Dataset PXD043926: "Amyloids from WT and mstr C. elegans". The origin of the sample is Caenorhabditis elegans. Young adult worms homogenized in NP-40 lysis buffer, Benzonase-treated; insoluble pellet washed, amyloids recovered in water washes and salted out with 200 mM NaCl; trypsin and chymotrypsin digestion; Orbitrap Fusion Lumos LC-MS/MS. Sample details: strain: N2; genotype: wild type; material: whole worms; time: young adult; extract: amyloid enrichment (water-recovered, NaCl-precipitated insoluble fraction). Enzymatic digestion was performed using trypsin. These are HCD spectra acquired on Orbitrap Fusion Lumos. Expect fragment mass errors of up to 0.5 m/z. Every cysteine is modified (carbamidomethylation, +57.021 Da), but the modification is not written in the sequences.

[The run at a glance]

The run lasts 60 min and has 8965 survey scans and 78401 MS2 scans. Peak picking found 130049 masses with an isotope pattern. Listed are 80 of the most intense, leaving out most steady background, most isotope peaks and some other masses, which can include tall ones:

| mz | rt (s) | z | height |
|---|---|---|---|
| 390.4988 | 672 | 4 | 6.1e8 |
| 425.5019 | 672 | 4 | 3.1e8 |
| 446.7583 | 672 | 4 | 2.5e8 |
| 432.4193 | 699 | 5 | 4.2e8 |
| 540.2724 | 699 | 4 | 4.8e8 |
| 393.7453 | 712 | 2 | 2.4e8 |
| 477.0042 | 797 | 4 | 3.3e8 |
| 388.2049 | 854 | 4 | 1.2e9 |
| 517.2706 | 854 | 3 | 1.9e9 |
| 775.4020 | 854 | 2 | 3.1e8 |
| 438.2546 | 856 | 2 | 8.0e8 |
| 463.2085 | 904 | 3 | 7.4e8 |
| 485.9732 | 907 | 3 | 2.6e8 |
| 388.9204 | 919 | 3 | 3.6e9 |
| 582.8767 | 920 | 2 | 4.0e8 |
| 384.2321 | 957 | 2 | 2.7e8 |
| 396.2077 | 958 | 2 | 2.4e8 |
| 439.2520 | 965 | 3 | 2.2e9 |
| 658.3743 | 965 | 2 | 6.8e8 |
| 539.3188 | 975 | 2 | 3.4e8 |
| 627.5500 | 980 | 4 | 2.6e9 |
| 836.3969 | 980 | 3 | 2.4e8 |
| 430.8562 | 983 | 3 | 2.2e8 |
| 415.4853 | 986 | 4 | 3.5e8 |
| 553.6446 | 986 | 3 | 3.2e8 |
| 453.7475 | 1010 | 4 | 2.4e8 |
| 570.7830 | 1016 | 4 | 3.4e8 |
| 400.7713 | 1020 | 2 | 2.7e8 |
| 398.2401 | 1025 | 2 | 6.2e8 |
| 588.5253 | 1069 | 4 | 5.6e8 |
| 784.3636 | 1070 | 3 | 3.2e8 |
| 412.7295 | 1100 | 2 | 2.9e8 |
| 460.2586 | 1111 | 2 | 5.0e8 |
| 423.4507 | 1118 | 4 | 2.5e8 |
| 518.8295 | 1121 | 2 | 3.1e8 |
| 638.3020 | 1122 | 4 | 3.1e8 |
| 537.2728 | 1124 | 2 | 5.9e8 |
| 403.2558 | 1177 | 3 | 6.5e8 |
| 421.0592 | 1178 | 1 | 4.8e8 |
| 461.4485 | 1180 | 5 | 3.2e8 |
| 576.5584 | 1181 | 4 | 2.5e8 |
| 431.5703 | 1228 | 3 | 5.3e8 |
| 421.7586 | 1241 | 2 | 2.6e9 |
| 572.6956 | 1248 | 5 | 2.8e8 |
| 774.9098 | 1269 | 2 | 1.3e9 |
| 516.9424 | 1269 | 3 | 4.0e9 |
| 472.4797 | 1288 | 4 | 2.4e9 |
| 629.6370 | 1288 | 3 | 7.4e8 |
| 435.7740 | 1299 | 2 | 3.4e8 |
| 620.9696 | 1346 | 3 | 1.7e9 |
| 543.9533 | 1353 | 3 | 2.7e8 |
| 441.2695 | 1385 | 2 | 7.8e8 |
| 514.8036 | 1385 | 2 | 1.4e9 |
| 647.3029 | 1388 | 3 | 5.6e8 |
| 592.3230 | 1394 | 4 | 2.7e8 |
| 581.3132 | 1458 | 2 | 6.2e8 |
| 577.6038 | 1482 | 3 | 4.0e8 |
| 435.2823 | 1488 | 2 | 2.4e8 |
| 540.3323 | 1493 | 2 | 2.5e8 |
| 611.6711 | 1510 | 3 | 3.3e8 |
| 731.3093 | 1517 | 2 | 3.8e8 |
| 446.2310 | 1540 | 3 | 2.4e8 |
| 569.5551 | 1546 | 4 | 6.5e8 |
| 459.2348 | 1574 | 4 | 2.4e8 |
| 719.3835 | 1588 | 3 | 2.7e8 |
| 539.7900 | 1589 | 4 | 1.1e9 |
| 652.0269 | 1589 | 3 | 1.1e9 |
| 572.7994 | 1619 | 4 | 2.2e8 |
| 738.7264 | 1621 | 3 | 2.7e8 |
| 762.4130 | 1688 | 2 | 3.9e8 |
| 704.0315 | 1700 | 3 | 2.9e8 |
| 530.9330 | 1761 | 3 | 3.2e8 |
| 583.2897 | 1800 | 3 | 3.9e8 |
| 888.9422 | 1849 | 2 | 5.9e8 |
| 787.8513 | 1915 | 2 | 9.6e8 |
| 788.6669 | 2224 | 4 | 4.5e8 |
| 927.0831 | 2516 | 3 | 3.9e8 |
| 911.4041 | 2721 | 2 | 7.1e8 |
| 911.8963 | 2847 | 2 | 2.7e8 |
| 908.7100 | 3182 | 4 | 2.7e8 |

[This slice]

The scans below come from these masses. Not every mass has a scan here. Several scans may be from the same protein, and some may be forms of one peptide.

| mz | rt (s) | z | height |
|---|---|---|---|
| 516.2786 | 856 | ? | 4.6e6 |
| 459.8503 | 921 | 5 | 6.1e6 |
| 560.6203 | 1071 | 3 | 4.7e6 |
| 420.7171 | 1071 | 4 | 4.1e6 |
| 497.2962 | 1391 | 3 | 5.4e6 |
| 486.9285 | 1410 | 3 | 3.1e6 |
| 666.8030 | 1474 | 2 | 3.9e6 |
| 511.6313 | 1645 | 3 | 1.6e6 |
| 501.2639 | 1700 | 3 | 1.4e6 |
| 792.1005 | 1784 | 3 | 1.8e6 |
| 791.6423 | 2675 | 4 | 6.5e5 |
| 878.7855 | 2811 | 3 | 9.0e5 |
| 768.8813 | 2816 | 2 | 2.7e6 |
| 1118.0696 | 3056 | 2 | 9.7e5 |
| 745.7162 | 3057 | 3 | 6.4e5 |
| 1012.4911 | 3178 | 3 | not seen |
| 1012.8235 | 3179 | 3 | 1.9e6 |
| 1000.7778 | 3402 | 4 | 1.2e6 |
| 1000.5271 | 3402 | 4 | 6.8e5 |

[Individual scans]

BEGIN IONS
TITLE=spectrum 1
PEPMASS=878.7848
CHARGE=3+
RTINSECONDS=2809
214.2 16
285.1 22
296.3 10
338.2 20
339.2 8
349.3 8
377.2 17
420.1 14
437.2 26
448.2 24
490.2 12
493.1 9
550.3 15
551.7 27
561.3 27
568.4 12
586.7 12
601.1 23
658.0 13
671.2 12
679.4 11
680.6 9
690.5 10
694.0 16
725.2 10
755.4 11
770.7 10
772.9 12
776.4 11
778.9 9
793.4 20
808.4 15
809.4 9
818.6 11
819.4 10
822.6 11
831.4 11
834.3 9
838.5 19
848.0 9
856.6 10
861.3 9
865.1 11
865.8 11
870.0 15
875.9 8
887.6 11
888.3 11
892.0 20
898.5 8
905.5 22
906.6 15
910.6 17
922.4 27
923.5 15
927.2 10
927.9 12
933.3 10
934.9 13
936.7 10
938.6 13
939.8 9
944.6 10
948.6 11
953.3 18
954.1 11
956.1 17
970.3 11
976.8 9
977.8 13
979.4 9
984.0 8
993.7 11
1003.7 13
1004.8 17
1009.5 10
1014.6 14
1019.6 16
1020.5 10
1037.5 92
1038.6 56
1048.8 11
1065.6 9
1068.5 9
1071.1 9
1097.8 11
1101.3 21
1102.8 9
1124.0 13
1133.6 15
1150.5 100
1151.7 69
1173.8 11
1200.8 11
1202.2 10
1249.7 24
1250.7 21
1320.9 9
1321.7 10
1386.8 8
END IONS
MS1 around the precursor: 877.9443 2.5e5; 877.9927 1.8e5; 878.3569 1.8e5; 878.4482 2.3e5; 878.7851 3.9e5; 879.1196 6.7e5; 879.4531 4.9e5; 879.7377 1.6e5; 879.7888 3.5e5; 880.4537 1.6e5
ID: AAAYALQESPVVNAVLDENEIVYR
Confidence: 99%
Assigned peaks: y9 (1150.5) | y8 (1037.5) | y9 M+1 (1151.7) | y8 M+1 (1038.6) | b6 (561.3) | y7 (922.4) | y3 (437.2) | y10 (1249.7) | b5 (448.2) | b12²⁺ (601.1) | b9 (905.5) | y10 M+1 (1250.7) | y6 (793.4) | y2 (338.2) | b4 (377.2) | b3 (214.2) | y4 (550.3) | y7 M+1 (923.5) | b9 M+1 (906.6) | b13²⁺ (658.0) | y6-NH3 (776.4) | y15²⁺ (865.8) | y5 (679.4)

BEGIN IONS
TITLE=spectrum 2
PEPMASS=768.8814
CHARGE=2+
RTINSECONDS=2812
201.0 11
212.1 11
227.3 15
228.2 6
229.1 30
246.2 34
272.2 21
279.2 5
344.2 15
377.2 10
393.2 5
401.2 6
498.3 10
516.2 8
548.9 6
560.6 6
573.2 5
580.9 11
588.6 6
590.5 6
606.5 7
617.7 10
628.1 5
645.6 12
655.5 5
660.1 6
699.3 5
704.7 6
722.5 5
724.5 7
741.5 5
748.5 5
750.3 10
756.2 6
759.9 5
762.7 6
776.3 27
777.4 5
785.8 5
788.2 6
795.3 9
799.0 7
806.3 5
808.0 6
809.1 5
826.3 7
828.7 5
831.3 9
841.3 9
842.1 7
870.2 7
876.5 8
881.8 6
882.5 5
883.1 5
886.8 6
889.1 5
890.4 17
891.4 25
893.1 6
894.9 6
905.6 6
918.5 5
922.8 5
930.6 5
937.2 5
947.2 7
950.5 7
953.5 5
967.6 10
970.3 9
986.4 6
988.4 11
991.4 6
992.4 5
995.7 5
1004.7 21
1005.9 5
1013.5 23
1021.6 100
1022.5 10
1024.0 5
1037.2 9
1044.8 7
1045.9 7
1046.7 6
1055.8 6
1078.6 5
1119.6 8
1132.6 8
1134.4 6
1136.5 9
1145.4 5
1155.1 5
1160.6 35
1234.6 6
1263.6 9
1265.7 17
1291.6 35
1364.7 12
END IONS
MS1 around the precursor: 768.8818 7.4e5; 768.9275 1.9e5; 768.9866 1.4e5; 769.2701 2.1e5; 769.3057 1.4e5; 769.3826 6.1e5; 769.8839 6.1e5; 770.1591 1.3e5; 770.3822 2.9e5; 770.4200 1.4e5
ID: TAVEDPRIMFMNL
Confidence: 99%
Assigned peaks: y8 (1021.6) | b11 (1291.6) | b10 (1160.6) | y2 (246.2) | y2-NH3 (229.1) | b9 (1013.5) | b3 (272.2) | y10 (1265.7) | y11 (1364.7) | b10²⁺ (580.9) | y3 (377.2) | b5-H2O (498.3) | y8 M+1 (1022.5) | a11 (1263.6) | y9 (1136.5) | y9-NH3 (1119.6) | a10 (1132.6) | b5 (516.2) | b4 (401.2) | b8 (882.5) | p-H2O²⁺ (759.9)

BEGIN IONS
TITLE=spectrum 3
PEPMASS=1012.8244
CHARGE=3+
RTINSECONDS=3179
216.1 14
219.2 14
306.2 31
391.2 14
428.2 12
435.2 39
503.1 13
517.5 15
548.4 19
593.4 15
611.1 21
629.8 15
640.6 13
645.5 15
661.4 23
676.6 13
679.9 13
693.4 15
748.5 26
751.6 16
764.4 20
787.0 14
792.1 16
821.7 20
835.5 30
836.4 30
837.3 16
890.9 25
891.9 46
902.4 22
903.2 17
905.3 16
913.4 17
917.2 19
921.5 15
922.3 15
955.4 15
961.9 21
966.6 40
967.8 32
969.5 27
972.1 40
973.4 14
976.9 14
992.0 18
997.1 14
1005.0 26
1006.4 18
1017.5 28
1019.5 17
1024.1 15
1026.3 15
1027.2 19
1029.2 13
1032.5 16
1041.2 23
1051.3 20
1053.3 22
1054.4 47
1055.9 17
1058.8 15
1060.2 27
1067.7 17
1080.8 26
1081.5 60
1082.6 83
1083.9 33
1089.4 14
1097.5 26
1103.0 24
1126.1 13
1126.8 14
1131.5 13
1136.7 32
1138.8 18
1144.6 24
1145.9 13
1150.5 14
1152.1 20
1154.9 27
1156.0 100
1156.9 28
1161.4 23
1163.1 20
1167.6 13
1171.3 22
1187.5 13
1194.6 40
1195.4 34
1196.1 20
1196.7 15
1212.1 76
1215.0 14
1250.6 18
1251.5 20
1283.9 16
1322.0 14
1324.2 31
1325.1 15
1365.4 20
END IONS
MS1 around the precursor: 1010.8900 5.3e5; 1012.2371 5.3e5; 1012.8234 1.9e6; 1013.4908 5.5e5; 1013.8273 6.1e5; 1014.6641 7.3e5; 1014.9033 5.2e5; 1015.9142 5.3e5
ID: LKDAQNTYAMLTTFNEIDMSSLIEMR at M+1
Confidence: 99%
Assigned peaks: y9 (1081.5) | y8 (966.6) | y10 (1194.6) | y3 (435.2) | b10 (1136.7) | y2 (306.2) | y7 (835.5) | y6 (748.5) | b20²⁺ (1144.6) | y5 (661.4) | y4 (548.4) | b16²⁺ (921.5) | b4 (428.2)

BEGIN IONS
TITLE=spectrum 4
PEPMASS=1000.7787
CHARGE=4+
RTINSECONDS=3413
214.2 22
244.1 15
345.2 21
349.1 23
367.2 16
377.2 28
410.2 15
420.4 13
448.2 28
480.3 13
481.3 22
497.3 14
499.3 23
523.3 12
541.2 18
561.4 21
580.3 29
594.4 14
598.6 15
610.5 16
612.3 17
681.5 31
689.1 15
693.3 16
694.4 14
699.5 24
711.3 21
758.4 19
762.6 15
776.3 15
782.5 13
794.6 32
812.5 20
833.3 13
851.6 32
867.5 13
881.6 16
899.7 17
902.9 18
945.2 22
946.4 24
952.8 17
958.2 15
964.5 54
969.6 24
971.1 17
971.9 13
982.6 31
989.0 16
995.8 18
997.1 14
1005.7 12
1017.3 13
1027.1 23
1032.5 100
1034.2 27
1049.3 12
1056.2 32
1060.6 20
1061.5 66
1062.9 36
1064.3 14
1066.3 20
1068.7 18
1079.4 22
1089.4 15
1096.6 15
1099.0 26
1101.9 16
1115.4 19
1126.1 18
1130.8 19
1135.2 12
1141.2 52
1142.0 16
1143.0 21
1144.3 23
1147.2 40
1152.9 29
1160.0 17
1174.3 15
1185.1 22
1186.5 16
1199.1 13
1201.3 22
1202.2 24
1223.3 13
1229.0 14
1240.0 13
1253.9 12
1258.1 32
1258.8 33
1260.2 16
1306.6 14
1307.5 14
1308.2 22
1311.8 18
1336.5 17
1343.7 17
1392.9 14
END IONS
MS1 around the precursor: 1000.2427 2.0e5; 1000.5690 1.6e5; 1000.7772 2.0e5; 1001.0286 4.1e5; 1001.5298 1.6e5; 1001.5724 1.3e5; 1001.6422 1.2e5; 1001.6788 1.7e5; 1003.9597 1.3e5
ID: AAAYALQESPVVNAVLDENEIVYRHFVDISVAVATPK at M+1
Confidence: 98%
Assigned peaks: y28³⁺ (1032.5) | y29³⁺ (1061.5) | y31³⁺ (1147.2) | y22²⁺ (1258.1) | b5 (448.2) | b4 (377.2) | y20²⁺ (1144.3) | b3 (214.2) | b6 (561.4) | y3 (345.2) | y17²⁺ (958.2) | y2 (244.1) | y5-H2O (497.3) | y9-H2O (867.5)

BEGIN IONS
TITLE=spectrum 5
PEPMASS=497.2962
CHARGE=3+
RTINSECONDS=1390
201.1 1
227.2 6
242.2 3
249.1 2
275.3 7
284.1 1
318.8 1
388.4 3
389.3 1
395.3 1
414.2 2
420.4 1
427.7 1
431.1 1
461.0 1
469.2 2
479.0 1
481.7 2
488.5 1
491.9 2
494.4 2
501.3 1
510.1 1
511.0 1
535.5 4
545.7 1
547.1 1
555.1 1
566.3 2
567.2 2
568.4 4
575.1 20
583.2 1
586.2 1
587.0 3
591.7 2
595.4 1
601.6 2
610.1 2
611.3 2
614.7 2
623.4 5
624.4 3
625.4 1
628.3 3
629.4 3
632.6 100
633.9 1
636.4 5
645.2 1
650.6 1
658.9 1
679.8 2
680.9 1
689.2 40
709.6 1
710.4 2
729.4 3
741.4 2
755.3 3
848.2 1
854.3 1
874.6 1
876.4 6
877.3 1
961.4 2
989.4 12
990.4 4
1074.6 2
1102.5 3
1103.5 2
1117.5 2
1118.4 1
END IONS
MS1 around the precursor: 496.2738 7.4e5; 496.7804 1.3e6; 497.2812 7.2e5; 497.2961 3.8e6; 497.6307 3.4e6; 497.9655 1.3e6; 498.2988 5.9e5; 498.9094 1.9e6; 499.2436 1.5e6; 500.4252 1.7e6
ID: LIDGREAVTFLKK
Confidence: 99%
Assigned peaks: y11²⁺ (632.6) | y12²⁺ (689.2) | y10²⁺ (575.1) | y2 (275.3) | b2 (227.2) | y5 (636.4) | y11-H2O²⁺ (623.4) | y4 (535.5) | y3 (388.4) | b10 (1102.5) | b7 (755.3) | b10 M+1 (1103.5) | y3 M+1 (389.3)

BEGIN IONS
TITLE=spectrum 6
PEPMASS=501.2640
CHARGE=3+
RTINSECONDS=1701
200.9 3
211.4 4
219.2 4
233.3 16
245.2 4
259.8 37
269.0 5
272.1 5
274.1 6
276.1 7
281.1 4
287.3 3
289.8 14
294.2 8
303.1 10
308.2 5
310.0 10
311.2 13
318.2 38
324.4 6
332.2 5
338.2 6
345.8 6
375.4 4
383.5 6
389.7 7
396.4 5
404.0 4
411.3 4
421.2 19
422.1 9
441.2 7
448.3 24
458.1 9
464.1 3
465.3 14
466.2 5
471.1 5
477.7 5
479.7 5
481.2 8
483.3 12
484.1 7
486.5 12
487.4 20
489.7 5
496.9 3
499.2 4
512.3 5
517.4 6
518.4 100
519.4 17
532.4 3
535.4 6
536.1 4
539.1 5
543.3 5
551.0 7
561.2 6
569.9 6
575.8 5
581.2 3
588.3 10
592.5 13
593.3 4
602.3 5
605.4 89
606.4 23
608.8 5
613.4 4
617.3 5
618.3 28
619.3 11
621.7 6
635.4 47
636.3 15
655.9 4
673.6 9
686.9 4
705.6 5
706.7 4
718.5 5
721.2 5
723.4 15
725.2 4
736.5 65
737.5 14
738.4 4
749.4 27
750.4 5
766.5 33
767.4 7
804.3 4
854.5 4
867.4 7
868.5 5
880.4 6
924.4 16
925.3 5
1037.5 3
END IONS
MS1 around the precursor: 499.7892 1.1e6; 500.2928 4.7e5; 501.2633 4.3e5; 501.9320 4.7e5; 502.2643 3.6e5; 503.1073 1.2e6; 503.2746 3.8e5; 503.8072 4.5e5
ID: HGVK[Carbamyl]LGMMSPFVR
Confidence: 90%
Assigned peaks: y4 (518.4) | y5 (605.4) | y6 (736.5) | b6 (635.4) | b6²⁺ (318.2) | y4²⁺ (259.8) | b7 (766.5) | b4-NH3 (448.3) | y5 M+1 (606.4) | y3 (421.2) | y8 (924.4) | b4²⁺ (233.3) | b6 M+1 (636.3) | b4 (465.3) | b5²⁺ (289.8) | y6 M+1 (737.5) | y5-NH3 (588.3) | b3 (294.2) | y7 (867.4) | b7 M+1 (767.4) | y8 M+1 (925.3) | b4 M+1 (466.2) | y9 (1037.5)

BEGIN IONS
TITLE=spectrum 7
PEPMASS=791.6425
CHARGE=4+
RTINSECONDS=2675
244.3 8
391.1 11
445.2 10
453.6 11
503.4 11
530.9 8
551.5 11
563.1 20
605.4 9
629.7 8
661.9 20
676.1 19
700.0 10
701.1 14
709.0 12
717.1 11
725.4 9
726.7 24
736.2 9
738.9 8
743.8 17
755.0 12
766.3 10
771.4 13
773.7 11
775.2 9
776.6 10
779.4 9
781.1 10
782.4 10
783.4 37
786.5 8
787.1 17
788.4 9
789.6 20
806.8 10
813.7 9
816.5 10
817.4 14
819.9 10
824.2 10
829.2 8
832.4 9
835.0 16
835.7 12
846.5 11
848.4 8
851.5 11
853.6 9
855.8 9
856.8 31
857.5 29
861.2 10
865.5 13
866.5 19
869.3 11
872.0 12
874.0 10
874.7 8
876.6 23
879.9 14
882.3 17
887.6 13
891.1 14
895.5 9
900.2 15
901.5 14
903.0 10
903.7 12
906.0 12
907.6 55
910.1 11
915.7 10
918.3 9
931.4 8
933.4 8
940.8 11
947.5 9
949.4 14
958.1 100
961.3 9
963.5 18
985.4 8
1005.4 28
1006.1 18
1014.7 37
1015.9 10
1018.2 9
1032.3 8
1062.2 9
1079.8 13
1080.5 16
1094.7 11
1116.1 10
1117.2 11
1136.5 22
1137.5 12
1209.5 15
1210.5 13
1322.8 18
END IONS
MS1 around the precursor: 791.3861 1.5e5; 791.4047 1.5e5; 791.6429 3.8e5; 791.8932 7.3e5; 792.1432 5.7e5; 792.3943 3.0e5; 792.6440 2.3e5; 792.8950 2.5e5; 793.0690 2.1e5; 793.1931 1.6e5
ID: LKDAQNTYAMLTTFNEIDMSSLIEMRK
Confidence: 99%
Assigned peaks: y16²⁺ (958.1) | y15²⁺ (907.6) | y13²⁺ (783.4) | y17²⁺ (1014.7) | y14²⁺ or b15²⁺ (856.8) | b9 (1005.4) | y7 (876.6) | b10 (1136.5) | y4 (563.1) | y5 or b12²⁺ (676.1) | y8 (963.5) | y10 (1209.5) | y10 M+1 (1210.5) | b7 or y6-H2O (771.4) | b10 M+1 (1137.5) | b9²⁺ (503.4) | y10²⁺ or y15³⁺ (605.4)

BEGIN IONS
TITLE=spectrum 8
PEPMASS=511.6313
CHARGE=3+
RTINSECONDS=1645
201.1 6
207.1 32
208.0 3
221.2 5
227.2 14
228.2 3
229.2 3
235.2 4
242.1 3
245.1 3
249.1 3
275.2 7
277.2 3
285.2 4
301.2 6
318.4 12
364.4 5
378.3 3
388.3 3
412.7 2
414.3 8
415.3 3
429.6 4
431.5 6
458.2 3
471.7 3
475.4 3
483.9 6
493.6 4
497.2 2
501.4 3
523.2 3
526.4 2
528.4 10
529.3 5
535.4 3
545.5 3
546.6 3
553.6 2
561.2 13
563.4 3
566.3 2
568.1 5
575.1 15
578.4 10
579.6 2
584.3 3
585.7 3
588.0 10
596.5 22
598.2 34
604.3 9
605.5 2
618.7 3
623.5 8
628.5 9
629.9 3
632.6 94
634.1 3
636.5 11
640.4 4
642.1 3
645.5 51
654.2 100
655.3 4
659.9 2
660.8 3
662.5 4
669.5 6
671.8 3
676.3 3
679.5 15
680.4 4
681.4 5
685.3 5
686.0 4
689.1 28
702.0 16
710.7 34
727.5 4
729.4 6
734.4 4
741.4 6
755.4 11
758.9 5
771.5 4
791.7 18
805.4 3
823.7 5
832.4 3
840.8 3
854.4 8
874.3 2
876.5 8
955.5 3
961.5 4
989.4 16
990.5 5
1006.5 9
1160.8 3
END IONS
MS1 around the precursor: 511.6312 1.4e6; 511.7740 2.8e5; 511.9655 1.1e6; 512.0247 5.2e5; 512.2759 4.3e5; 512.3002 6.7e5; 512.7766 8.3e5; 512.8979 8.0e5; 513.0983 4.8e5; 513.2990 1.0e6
ID: none found

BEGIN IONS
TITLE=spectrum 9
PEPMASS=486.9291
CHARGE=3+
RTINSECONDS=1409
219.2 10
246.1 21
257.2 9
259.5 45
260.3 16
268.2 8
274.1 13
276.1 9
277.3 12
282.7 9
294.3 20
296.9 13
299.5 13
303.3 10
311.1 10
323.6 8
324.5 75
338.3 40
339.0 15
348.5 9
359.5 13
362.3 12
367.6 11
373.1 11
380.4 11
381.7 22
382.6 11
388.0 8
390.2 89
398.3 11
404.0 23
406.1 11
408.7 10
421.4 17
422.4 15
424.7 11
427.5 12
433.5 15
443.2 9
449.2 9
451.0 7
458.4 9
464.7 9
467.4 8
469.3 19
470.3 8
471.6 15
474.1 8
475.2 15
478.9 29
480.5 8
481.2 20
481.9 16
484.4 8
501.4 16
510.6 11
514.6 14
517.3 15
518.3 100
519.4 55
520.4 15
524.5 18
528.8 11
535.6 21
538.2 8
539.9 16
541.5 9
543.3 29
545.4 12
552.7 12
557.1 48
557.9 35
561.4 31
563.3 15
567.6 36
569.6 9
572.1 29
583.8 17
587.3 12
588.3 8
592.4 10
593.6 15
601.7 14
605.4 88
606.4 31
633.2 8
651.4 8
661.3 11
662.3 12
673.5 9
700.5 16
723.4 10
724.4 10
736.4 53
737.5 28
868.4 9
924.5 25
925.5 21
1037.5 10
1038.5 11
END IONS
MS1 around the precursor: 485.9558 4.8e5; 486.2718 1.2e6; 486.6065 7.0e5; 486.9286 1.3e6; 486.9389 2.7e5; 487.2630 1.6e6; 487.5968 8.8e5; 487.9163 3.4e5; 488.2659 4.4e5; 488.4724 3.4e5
Relative to scan 6, this peptide measures about 43.00 Da lighter. Shared peaks include scan 6's b3, y3, y4, y5, y6, y8 and y9. Moved by the same mass, divided by the ion's charge: scan 6's b5²⁺ to 268.2, b6 to 592.4, b6²⁺ to 296.9, b7 to 723.4.
ID: HGVKLGMMSPFVR
Confidence: 99%
Assigned peaks: y4 (518.3) | y5 (605.4) | y6 (736.4) | y5 M+1 (606.4) | y6 M+1 (737.5) | y8 (924.5) | b3 (294.3) | y3 (421.4) | b5-H2O (517.3) | b11²⁺ (593.6) | b9²⁺ (471.6) | y2 (274.1) | b6²⁺ (296.9) | b7²⁺ (362.3) | y5-H2O (587.3) | y12²⁺ (661.3) | b10 (1038.5) | b6 (592.4) | y9 (1037.5) | b7 (723.4) | b5²⁺ (268.2) | y11²⁺ (633.2)

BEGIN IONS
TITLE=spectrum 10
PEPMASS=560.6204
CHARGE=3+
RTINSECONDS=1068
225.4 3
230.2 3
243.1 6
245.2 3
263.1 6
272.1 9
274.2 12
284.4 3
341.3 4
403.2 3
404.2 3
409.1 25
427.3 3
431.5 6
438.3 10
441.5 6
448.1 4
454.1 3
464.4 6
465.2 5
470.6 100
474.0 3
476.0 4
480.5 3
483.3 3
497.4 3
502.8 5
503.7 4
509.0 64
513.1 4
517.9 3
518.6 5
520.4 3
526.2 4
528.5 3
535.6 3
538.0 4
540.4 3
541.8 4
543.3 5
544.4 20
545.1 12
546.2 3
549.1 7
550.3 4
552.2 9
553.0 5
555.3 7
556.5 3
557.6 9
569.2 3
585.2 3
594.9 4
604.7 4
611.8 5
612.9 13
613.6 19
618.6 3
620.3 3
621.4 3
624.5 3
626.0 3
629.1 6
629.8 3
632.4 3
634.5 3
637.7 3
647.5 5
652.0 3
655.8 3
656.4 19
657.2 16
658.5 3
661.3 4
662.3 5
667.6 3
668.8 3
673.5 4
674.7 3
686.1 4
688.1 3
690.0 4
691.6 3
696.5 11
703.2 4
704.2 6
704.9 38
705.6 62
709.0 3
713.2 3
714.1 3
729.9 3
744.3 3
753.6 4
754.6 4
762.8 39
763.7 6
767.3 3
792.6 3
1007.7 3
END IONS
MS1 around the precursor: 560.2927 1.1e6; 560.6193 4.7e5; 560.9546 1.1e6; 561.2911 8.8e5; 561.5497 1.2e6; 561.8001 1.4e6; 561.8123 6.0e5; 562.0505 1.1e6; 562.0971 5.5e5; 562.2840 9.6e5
ID: GVDPSHAITGARDEVR
Confidence: 99%
Assigned peaks: y13³⁺ (470.6) | y9²⁺ (509.0) | y14²⁺ (762.8) | y13²⁺ (704.9) | y11³⁺ (409.1) | y10²⁺ (544.4) | y12²⁺ or y5-H2O (656.4) | y11²⁺ (612.9) | y2 (274.2) | b5-H2O or y12³⁺ (438.3) | b3 (272.1) | y3 (403.2)

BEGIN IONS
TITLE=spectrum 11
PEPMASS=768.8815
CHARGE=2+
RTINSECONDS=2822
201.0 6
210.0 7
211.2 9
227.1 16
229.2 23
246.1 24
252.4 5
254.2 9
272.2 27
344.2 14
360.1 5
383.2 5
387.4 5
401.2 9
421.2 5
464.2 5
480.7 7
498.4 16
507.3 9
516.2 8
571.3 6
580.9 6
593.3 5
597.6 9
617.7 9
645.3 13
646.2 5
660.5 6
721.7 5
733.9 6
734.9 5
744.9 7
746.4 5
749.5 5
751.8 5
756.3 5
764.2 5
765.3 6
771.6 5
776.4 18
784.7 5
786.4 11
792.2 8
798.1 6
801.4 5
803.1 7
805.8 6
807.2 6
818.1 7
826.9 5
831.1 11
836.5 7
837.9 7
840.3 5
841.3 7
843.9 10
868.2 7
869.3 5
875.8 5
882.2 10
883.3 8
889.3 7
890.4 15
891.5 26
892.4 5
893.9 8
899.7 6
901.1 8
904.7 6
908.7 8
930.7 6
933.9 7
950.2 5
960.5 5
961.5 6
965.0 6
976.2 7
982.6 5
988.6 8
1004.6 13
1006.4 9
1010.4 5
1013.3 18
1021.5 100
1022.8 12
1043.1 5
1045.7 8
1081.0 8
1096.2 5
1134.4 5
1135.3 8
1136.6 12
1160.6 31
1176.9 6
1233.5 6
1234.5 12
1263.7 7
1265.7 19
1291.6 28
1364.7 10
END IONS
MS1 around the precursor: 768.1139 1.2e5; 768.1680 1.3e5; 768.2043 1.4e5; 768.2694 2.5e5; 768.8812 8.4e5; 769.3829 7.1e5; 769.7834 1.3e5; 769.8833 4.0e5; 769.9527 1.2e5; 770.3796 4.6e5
Same precursor as scan 2 and at about the same time. The peaks in common include that scan's b5, b10, b11, y2, y8, y9, y10 and y11.
ID: TAVEDPRIMFMNL
Confidence: 99%
Assigned peaks: y8 (1021.5) | b10 (1160.6) | b11 (1291.6) | b3 (272.2) | y2 (246.1) | y2-NH3 (229.2) | y10 (1265.7) | b5-H2O or b9-H2O²⁺ (498.4) | y9 (1136.6) | y11 (1364.7) | b4 (401.2) | y4-NH3 or b9²⁺ (507.3) | b3-H2O (254.2) | b5 (516.2) | b4-H2O (383.2)

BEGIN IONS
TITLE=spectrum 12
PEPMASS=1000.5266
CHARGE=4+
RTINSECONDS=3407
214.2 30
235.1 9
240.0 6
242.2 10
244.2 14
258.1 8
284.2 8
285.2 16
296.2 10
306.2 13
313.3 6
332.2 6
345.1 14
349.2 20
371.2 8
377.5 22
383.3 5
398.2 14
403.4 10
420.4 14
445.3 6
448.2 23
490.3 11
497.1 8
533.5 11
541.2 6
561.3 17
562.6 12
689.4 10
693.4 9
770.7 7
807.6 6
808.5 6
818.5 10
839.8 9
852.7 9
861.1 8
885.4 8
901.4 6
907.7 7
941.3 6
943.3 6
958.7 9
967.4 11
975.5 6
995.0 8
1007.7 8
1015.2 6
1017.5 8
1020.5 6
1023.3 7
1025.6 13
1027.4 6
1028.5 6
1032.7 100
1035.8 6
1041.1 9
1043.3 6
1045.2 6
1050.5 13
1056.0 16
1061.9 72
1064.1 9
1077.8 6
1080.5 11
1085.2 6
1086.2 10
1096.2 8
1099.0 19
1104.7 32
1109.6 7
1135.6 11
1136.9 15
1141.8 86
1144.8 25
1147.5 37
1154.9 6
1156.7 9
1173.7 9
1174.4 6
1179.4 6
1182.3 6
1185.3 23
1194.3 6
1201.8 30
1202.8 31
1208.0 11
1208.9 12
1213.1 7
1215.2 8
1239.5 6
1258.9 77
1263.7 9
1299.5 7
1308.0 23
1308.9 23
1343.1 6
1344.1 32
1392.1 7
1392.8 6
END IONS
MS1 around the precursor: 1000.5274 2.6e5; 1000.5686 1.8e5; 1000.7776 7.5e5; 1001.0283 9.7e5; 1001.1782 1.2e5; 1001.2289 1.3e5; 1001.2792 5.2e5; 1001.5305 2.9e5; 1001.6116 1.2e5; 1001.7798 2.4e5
Against scan 1, the neutral mass is about 1364.74 Da heavier. Recurring here: that scan's b3, b5 and b6.
ID: AAAYALQESPVVNAVLDENEIVYRHFVDISVAVATPK
Confidence: 90%
Assigned peaks: y30³⁺ (1104.7) | y21²⁺ (1201.8) | b3 (214.2) | b24²⁺ (1308.9) | y23²⁺ (1308.0) | b5 (448.2) | a4 (349.2) | b6 (561.3) | y3 or b7²⁺ (345.1) | y2 (244.2) | b7 (689.4) | b8 (818.5)

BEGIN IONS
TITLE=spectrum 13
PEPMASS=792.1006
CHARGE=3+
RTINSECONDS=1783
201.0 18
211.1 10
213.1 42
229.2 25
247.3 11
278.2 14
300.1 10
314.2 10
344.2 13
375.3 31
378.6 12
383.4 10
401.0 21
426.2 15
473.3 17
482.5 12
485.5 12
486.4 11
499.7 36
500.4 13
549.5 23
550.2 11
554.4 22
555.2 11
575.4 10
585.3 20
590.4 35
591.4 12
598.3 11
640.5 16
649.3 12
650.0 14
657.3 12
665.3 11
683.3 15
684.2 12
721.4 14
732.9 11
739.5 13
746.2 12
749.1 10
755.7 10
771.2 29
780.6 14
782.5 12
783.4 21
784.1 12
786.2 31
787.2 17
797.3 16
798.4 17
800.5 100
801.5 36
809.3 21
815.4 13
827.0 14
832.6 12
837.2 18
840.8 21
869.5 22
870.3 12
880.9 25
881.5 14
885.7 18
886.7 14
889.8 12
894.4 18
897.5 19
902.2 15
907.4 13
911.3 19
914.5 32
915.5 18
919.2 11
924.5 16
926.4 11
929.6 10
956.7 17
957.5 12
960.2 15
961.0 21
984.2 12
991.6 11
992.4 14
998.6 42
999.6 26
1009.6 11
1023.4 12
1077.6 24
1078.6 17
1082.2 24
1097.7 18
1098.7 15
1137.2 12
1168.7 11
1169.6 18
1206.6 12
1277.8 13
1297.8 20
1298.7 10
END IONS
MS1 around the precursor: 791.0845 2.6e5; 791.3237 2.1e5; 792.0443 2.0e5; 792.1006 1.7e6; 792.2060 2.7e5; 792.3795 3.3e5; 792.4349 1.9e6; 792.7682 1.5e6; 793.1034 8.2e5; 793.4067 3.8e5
ID: IVTSVKQIEVAEYNPLSQKEV
Confidence: 99%
Assigned peaks: y7 (800.5) | b9 (998.6) | b2 (213.1) | b9²⁺ (499.7) | y7 M+1 (801.5) | y5 (590.4) | y8 (914.5) | p-H2O³⁺ (786.2) | y3 (375.3) | b9 M+1 (999.6) | y9 (1077.6) | b10²⁺ (549.5) | b8 (869.5) | b12 (1297.8) | b10 (1097.7) | y8 M+1 (915.5) | y9 M+1 (1078.6) | b10 M+1 (1098.7) | b5 (500.4) | b7-NH3 (739.5) | y10 (1206.6) | y7-H2O (782.5) | y5 M+1 (591.4) | b12²⁺ (649.3) | b8 M+1 (870.3) | b11 (1168.7) | y2 (247.3) | b12 M+1 (1298.7) | b3 (314.2)

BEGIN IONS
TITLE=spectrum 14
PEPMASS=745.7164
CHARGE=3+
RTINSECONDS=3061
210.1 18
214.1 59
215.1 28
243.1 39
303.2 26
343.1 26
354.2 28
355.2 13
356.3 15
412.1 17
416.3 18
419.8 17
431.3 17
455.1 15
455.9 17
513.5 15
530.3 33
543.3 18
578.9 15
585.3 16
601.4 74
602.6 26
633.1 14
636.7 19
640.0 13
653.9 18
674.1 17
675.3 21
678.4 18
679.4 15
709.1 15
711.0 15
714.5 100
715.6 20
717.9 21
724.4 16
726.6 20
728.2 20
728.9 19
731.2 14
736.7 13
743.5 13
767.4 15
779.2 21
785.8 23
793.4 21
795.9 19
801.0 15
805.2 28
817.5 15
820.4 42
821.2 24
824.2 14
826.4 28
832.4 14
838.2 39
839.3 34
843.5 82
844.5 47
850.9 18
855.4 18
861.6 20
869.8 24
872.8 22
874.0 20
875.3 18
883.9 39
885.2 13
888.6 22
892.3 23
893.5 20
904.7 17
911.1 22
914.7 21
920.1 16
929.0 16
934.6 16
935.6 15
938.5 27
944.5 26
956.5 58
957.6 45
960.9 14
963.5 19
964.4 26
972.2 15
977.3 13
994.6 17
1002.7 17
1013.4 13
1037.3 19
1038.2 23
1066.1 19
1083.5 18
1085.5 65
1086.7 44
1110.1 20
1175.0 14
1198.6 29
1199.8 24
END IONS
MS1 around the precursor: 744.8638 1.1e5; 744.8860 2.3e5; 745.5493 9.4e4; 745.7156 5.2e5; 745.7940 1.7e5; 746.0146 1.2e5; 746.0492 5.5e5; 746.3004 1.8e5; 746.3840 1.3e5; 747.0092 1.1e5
ID: NVESMNYAQIELELANLGVK
Confidence: 99%
Assigned peaks: y7 (714.5) | y8 (843.5) | y6 (601.4) | y10 (1085.5) | b2 (214.1) | y9 (956.5) | y8 M+1 (844.5) | y9 M+1 (957.6) | y10 M+1 (1086.7) | b7-H2O (820.4) | y15²⁺ or b7 (838.2) | y5 (530.3) | y8-NH3 (826.4) | y3 (303.2) | b3 (343.1) | b7-H2O M+1 (821.2) | b6 (675.3) | y7 M+1 (715.6) | y4 (416.3) | y10²⁺ or b5-H2O (543.3) | b4-H2O (412.1)

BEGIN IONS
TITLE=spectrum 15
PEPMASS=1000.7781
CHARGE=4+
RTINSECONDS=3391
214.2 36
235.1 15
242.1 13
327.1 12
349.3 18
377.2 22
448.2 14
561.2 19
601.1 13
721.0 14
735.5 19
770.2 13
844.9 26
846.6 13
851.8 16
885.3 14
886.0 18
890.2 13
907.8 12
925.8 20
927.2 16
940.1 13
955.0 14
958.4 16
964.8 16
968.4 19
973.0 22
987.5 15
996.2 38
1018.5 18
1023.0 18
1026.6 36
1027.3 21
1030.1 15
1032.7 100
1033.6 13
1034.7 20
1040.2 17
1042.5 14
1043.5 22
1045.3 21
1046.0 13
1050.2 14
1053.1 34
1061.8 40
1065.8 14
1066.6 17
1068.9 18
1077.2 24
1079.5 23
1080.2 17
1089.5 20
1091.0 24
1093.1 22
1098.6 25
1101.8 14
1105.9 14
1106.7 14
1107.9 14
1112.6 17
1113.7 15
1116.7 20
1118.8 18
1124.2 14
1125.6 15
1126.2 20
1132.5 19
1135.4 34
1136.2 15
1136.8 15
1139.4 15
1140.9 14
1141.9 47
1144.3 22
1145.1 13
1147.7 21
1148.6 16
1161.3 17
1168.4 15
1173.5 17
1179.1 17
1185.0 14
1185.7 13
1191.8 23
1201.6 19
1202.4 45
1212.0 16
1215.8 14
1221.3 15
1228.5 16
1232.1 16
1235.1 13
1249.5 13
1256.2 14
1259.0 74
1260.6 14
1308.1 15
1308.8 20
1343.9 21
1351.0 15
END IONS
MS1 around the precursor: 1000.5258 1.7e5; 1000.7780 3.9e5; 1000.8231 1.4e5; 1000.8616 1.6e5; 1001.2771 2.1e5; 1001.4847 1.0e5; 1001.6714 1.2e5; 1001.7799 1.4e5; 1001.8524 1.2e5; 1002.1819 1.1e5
ID: AAAYALQESPVVNAVLDENEIVYRHFVDISVAVATPK at M+1
Confidence: 90%
Other candidates: AAAYALQESPVVNAVLDEN[Deamidated]EIVYRHFVDISVAVATPK, probability 5%
Either deamidation, or the instrument picked a heavier isotope.
Assigned peaks (first sequence): y28³⁺ (1032.7) | p-H2O⁴⁺ (996.2) | b3 (214.2) | y20²⁺ (1144.3) | b4 (377.2) | b24²⁺ (1308.8) | b6 (561.2) | y21²⁺ (1201.6) | b5 (448.2)

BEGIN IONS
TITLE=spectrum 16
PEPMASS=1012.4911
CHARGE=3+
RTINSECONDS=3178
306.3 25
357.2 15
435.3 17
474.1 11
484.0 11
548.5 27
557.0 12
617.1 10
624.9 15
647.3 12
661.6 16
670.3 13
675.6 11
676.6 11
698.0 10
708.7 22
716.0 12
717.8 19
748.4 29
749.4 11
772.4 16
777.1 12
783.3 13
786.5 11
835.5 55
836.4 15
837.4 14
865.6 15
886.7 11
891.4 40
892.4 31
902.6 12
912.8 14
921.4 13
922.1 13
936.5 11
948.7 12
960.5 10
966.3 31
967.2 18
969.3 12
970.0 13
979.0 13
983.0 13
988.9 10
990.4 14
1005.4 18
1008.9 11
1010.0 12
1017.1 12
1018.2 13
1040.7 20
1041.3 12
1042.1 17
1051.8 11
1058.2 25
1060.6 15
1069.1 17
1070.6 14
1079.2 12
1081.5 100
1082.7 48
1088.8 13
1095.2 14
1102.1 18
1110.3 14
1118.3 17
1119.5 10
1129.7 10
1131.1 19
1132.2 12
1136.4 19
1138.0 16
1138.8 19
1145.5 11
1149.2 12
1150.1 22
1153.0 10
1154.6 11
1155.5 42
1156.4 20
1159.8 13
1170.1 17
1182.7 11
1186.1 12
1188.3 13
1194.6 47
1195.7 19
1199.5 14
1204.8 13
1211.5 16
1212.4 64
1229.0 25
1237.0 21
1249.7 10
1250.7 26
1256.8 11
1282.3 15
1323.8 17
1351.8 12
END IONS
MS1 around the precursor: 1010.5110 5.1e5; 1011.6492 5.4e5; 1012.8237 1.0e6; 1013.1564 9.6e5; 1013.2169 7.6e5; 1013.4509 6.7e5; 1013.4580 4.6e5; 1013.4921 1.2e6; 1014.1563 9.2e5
Relative to scan 7, this peptide measures about 128.09 Da lighter. Shared peaks include that scan's b9. Moved by the same mass: that scan's y4 to 435.3 (y3 here), y7 to 748.4 (y6 here), y8 to 835.5 (y7 here), y10 to 1081.5 (y9 here).
ID: LKDAQNTYAMLTTFNEIDMSSLIEMR
Confidence: 99%
Assigned peaks: y9 (1081.5) | y7 (835.5) | y9 M+1 (1082.7) | y10 (1194.6) | y8 (966.3) | y6 (748.4) | y4 (548.5) | y2 (306.3) | y10 M+1 (1195.7) | b9 (1005.4) | y8 M+1 (967.2) | y11 (1323.8) | y3 (435.3) | y7 M+1 (836.4) | b3 (357.2) | b16²⁺ (921.4) | b6 (670.3) | b21²⁺ (1188.3) | y6 M+1 (749.4) | y18²⁺ (1051.8) | b11 (1249.7)

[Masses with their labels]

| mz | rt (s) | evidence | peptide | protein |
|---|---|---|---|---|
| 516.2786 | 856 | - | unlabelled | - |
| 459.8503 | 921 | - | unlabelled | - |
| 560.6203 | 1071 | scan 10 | GVDPSHAITGARDEVR | dlst-1 |
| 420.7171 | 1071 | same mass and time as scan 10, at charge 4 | GVDPSHAITGARDEVR | dlst-1 |
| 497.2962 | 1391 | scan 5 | LIDGREAVTFLKK | dlst-1 |
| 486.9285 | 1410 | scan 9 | HGVKLGMMSPFVR | dlst-1 |
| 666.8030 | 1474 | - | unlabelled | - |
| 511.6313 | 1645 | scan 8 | unlabelled | - |
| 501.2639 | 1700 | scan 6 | HGVK[Carbamyl]LGMMSPFVR | dlst-1 |
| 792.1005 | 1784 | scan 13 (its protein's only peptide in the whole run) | IVTSVKQIEVAEYNPLSQKEV | rhr-1 (rests on one peptide) |
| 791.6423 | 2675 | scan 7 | LKDAQNTYAMLTTFNEIDMSSLIEMRK | dlst-1 |
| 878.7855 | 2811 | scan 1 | AAAYALQESPVVNAVLDENEIVYR | dlst-1 |
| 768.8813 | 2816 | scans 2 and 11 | TAVEDPRIMFMNL | dlst-1 |
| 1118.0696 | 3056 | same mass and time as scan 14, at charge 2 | NVESMNYAQIELELANLGVK | dlst-1 |
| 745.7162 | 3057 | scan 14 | NVESMNYAQIELELANLGVK | dlst-1 |
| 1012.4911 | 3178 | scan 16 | LKDAQNTYAMLTTFNEIDMSSLIEMR | dlst-1 |
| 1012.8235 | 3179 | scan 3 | LKDAQNTYAMLTTFNEIDMSSLIEMR at M+1 | dlst-1 |
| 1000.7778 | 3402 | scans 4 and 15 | AAAYALQESPVVNAVLDENEIVYRHFVDISVAVATPK at M+1 | dlst-1 |
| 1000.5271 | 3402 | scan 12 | AAAYALQESPVVNAVLDENEIVYRHFVDISVAVATPK | dlst-1 |

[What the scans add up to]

- Scans 1, 2, 3, 4, 5, 6, 7, 9, 10, 11, 12, 14, 15 and 16: 9 peptides of Dihydrolipoyllysine-residue succinyltransferase component of 2-oxoglutarate dehydrogenase complex, mitochondrial (dlst-1, O45148). These scans cover residues 221-236, 250-276, 286-335, 344-363, 436-448 and 451-463 of its 463 residues.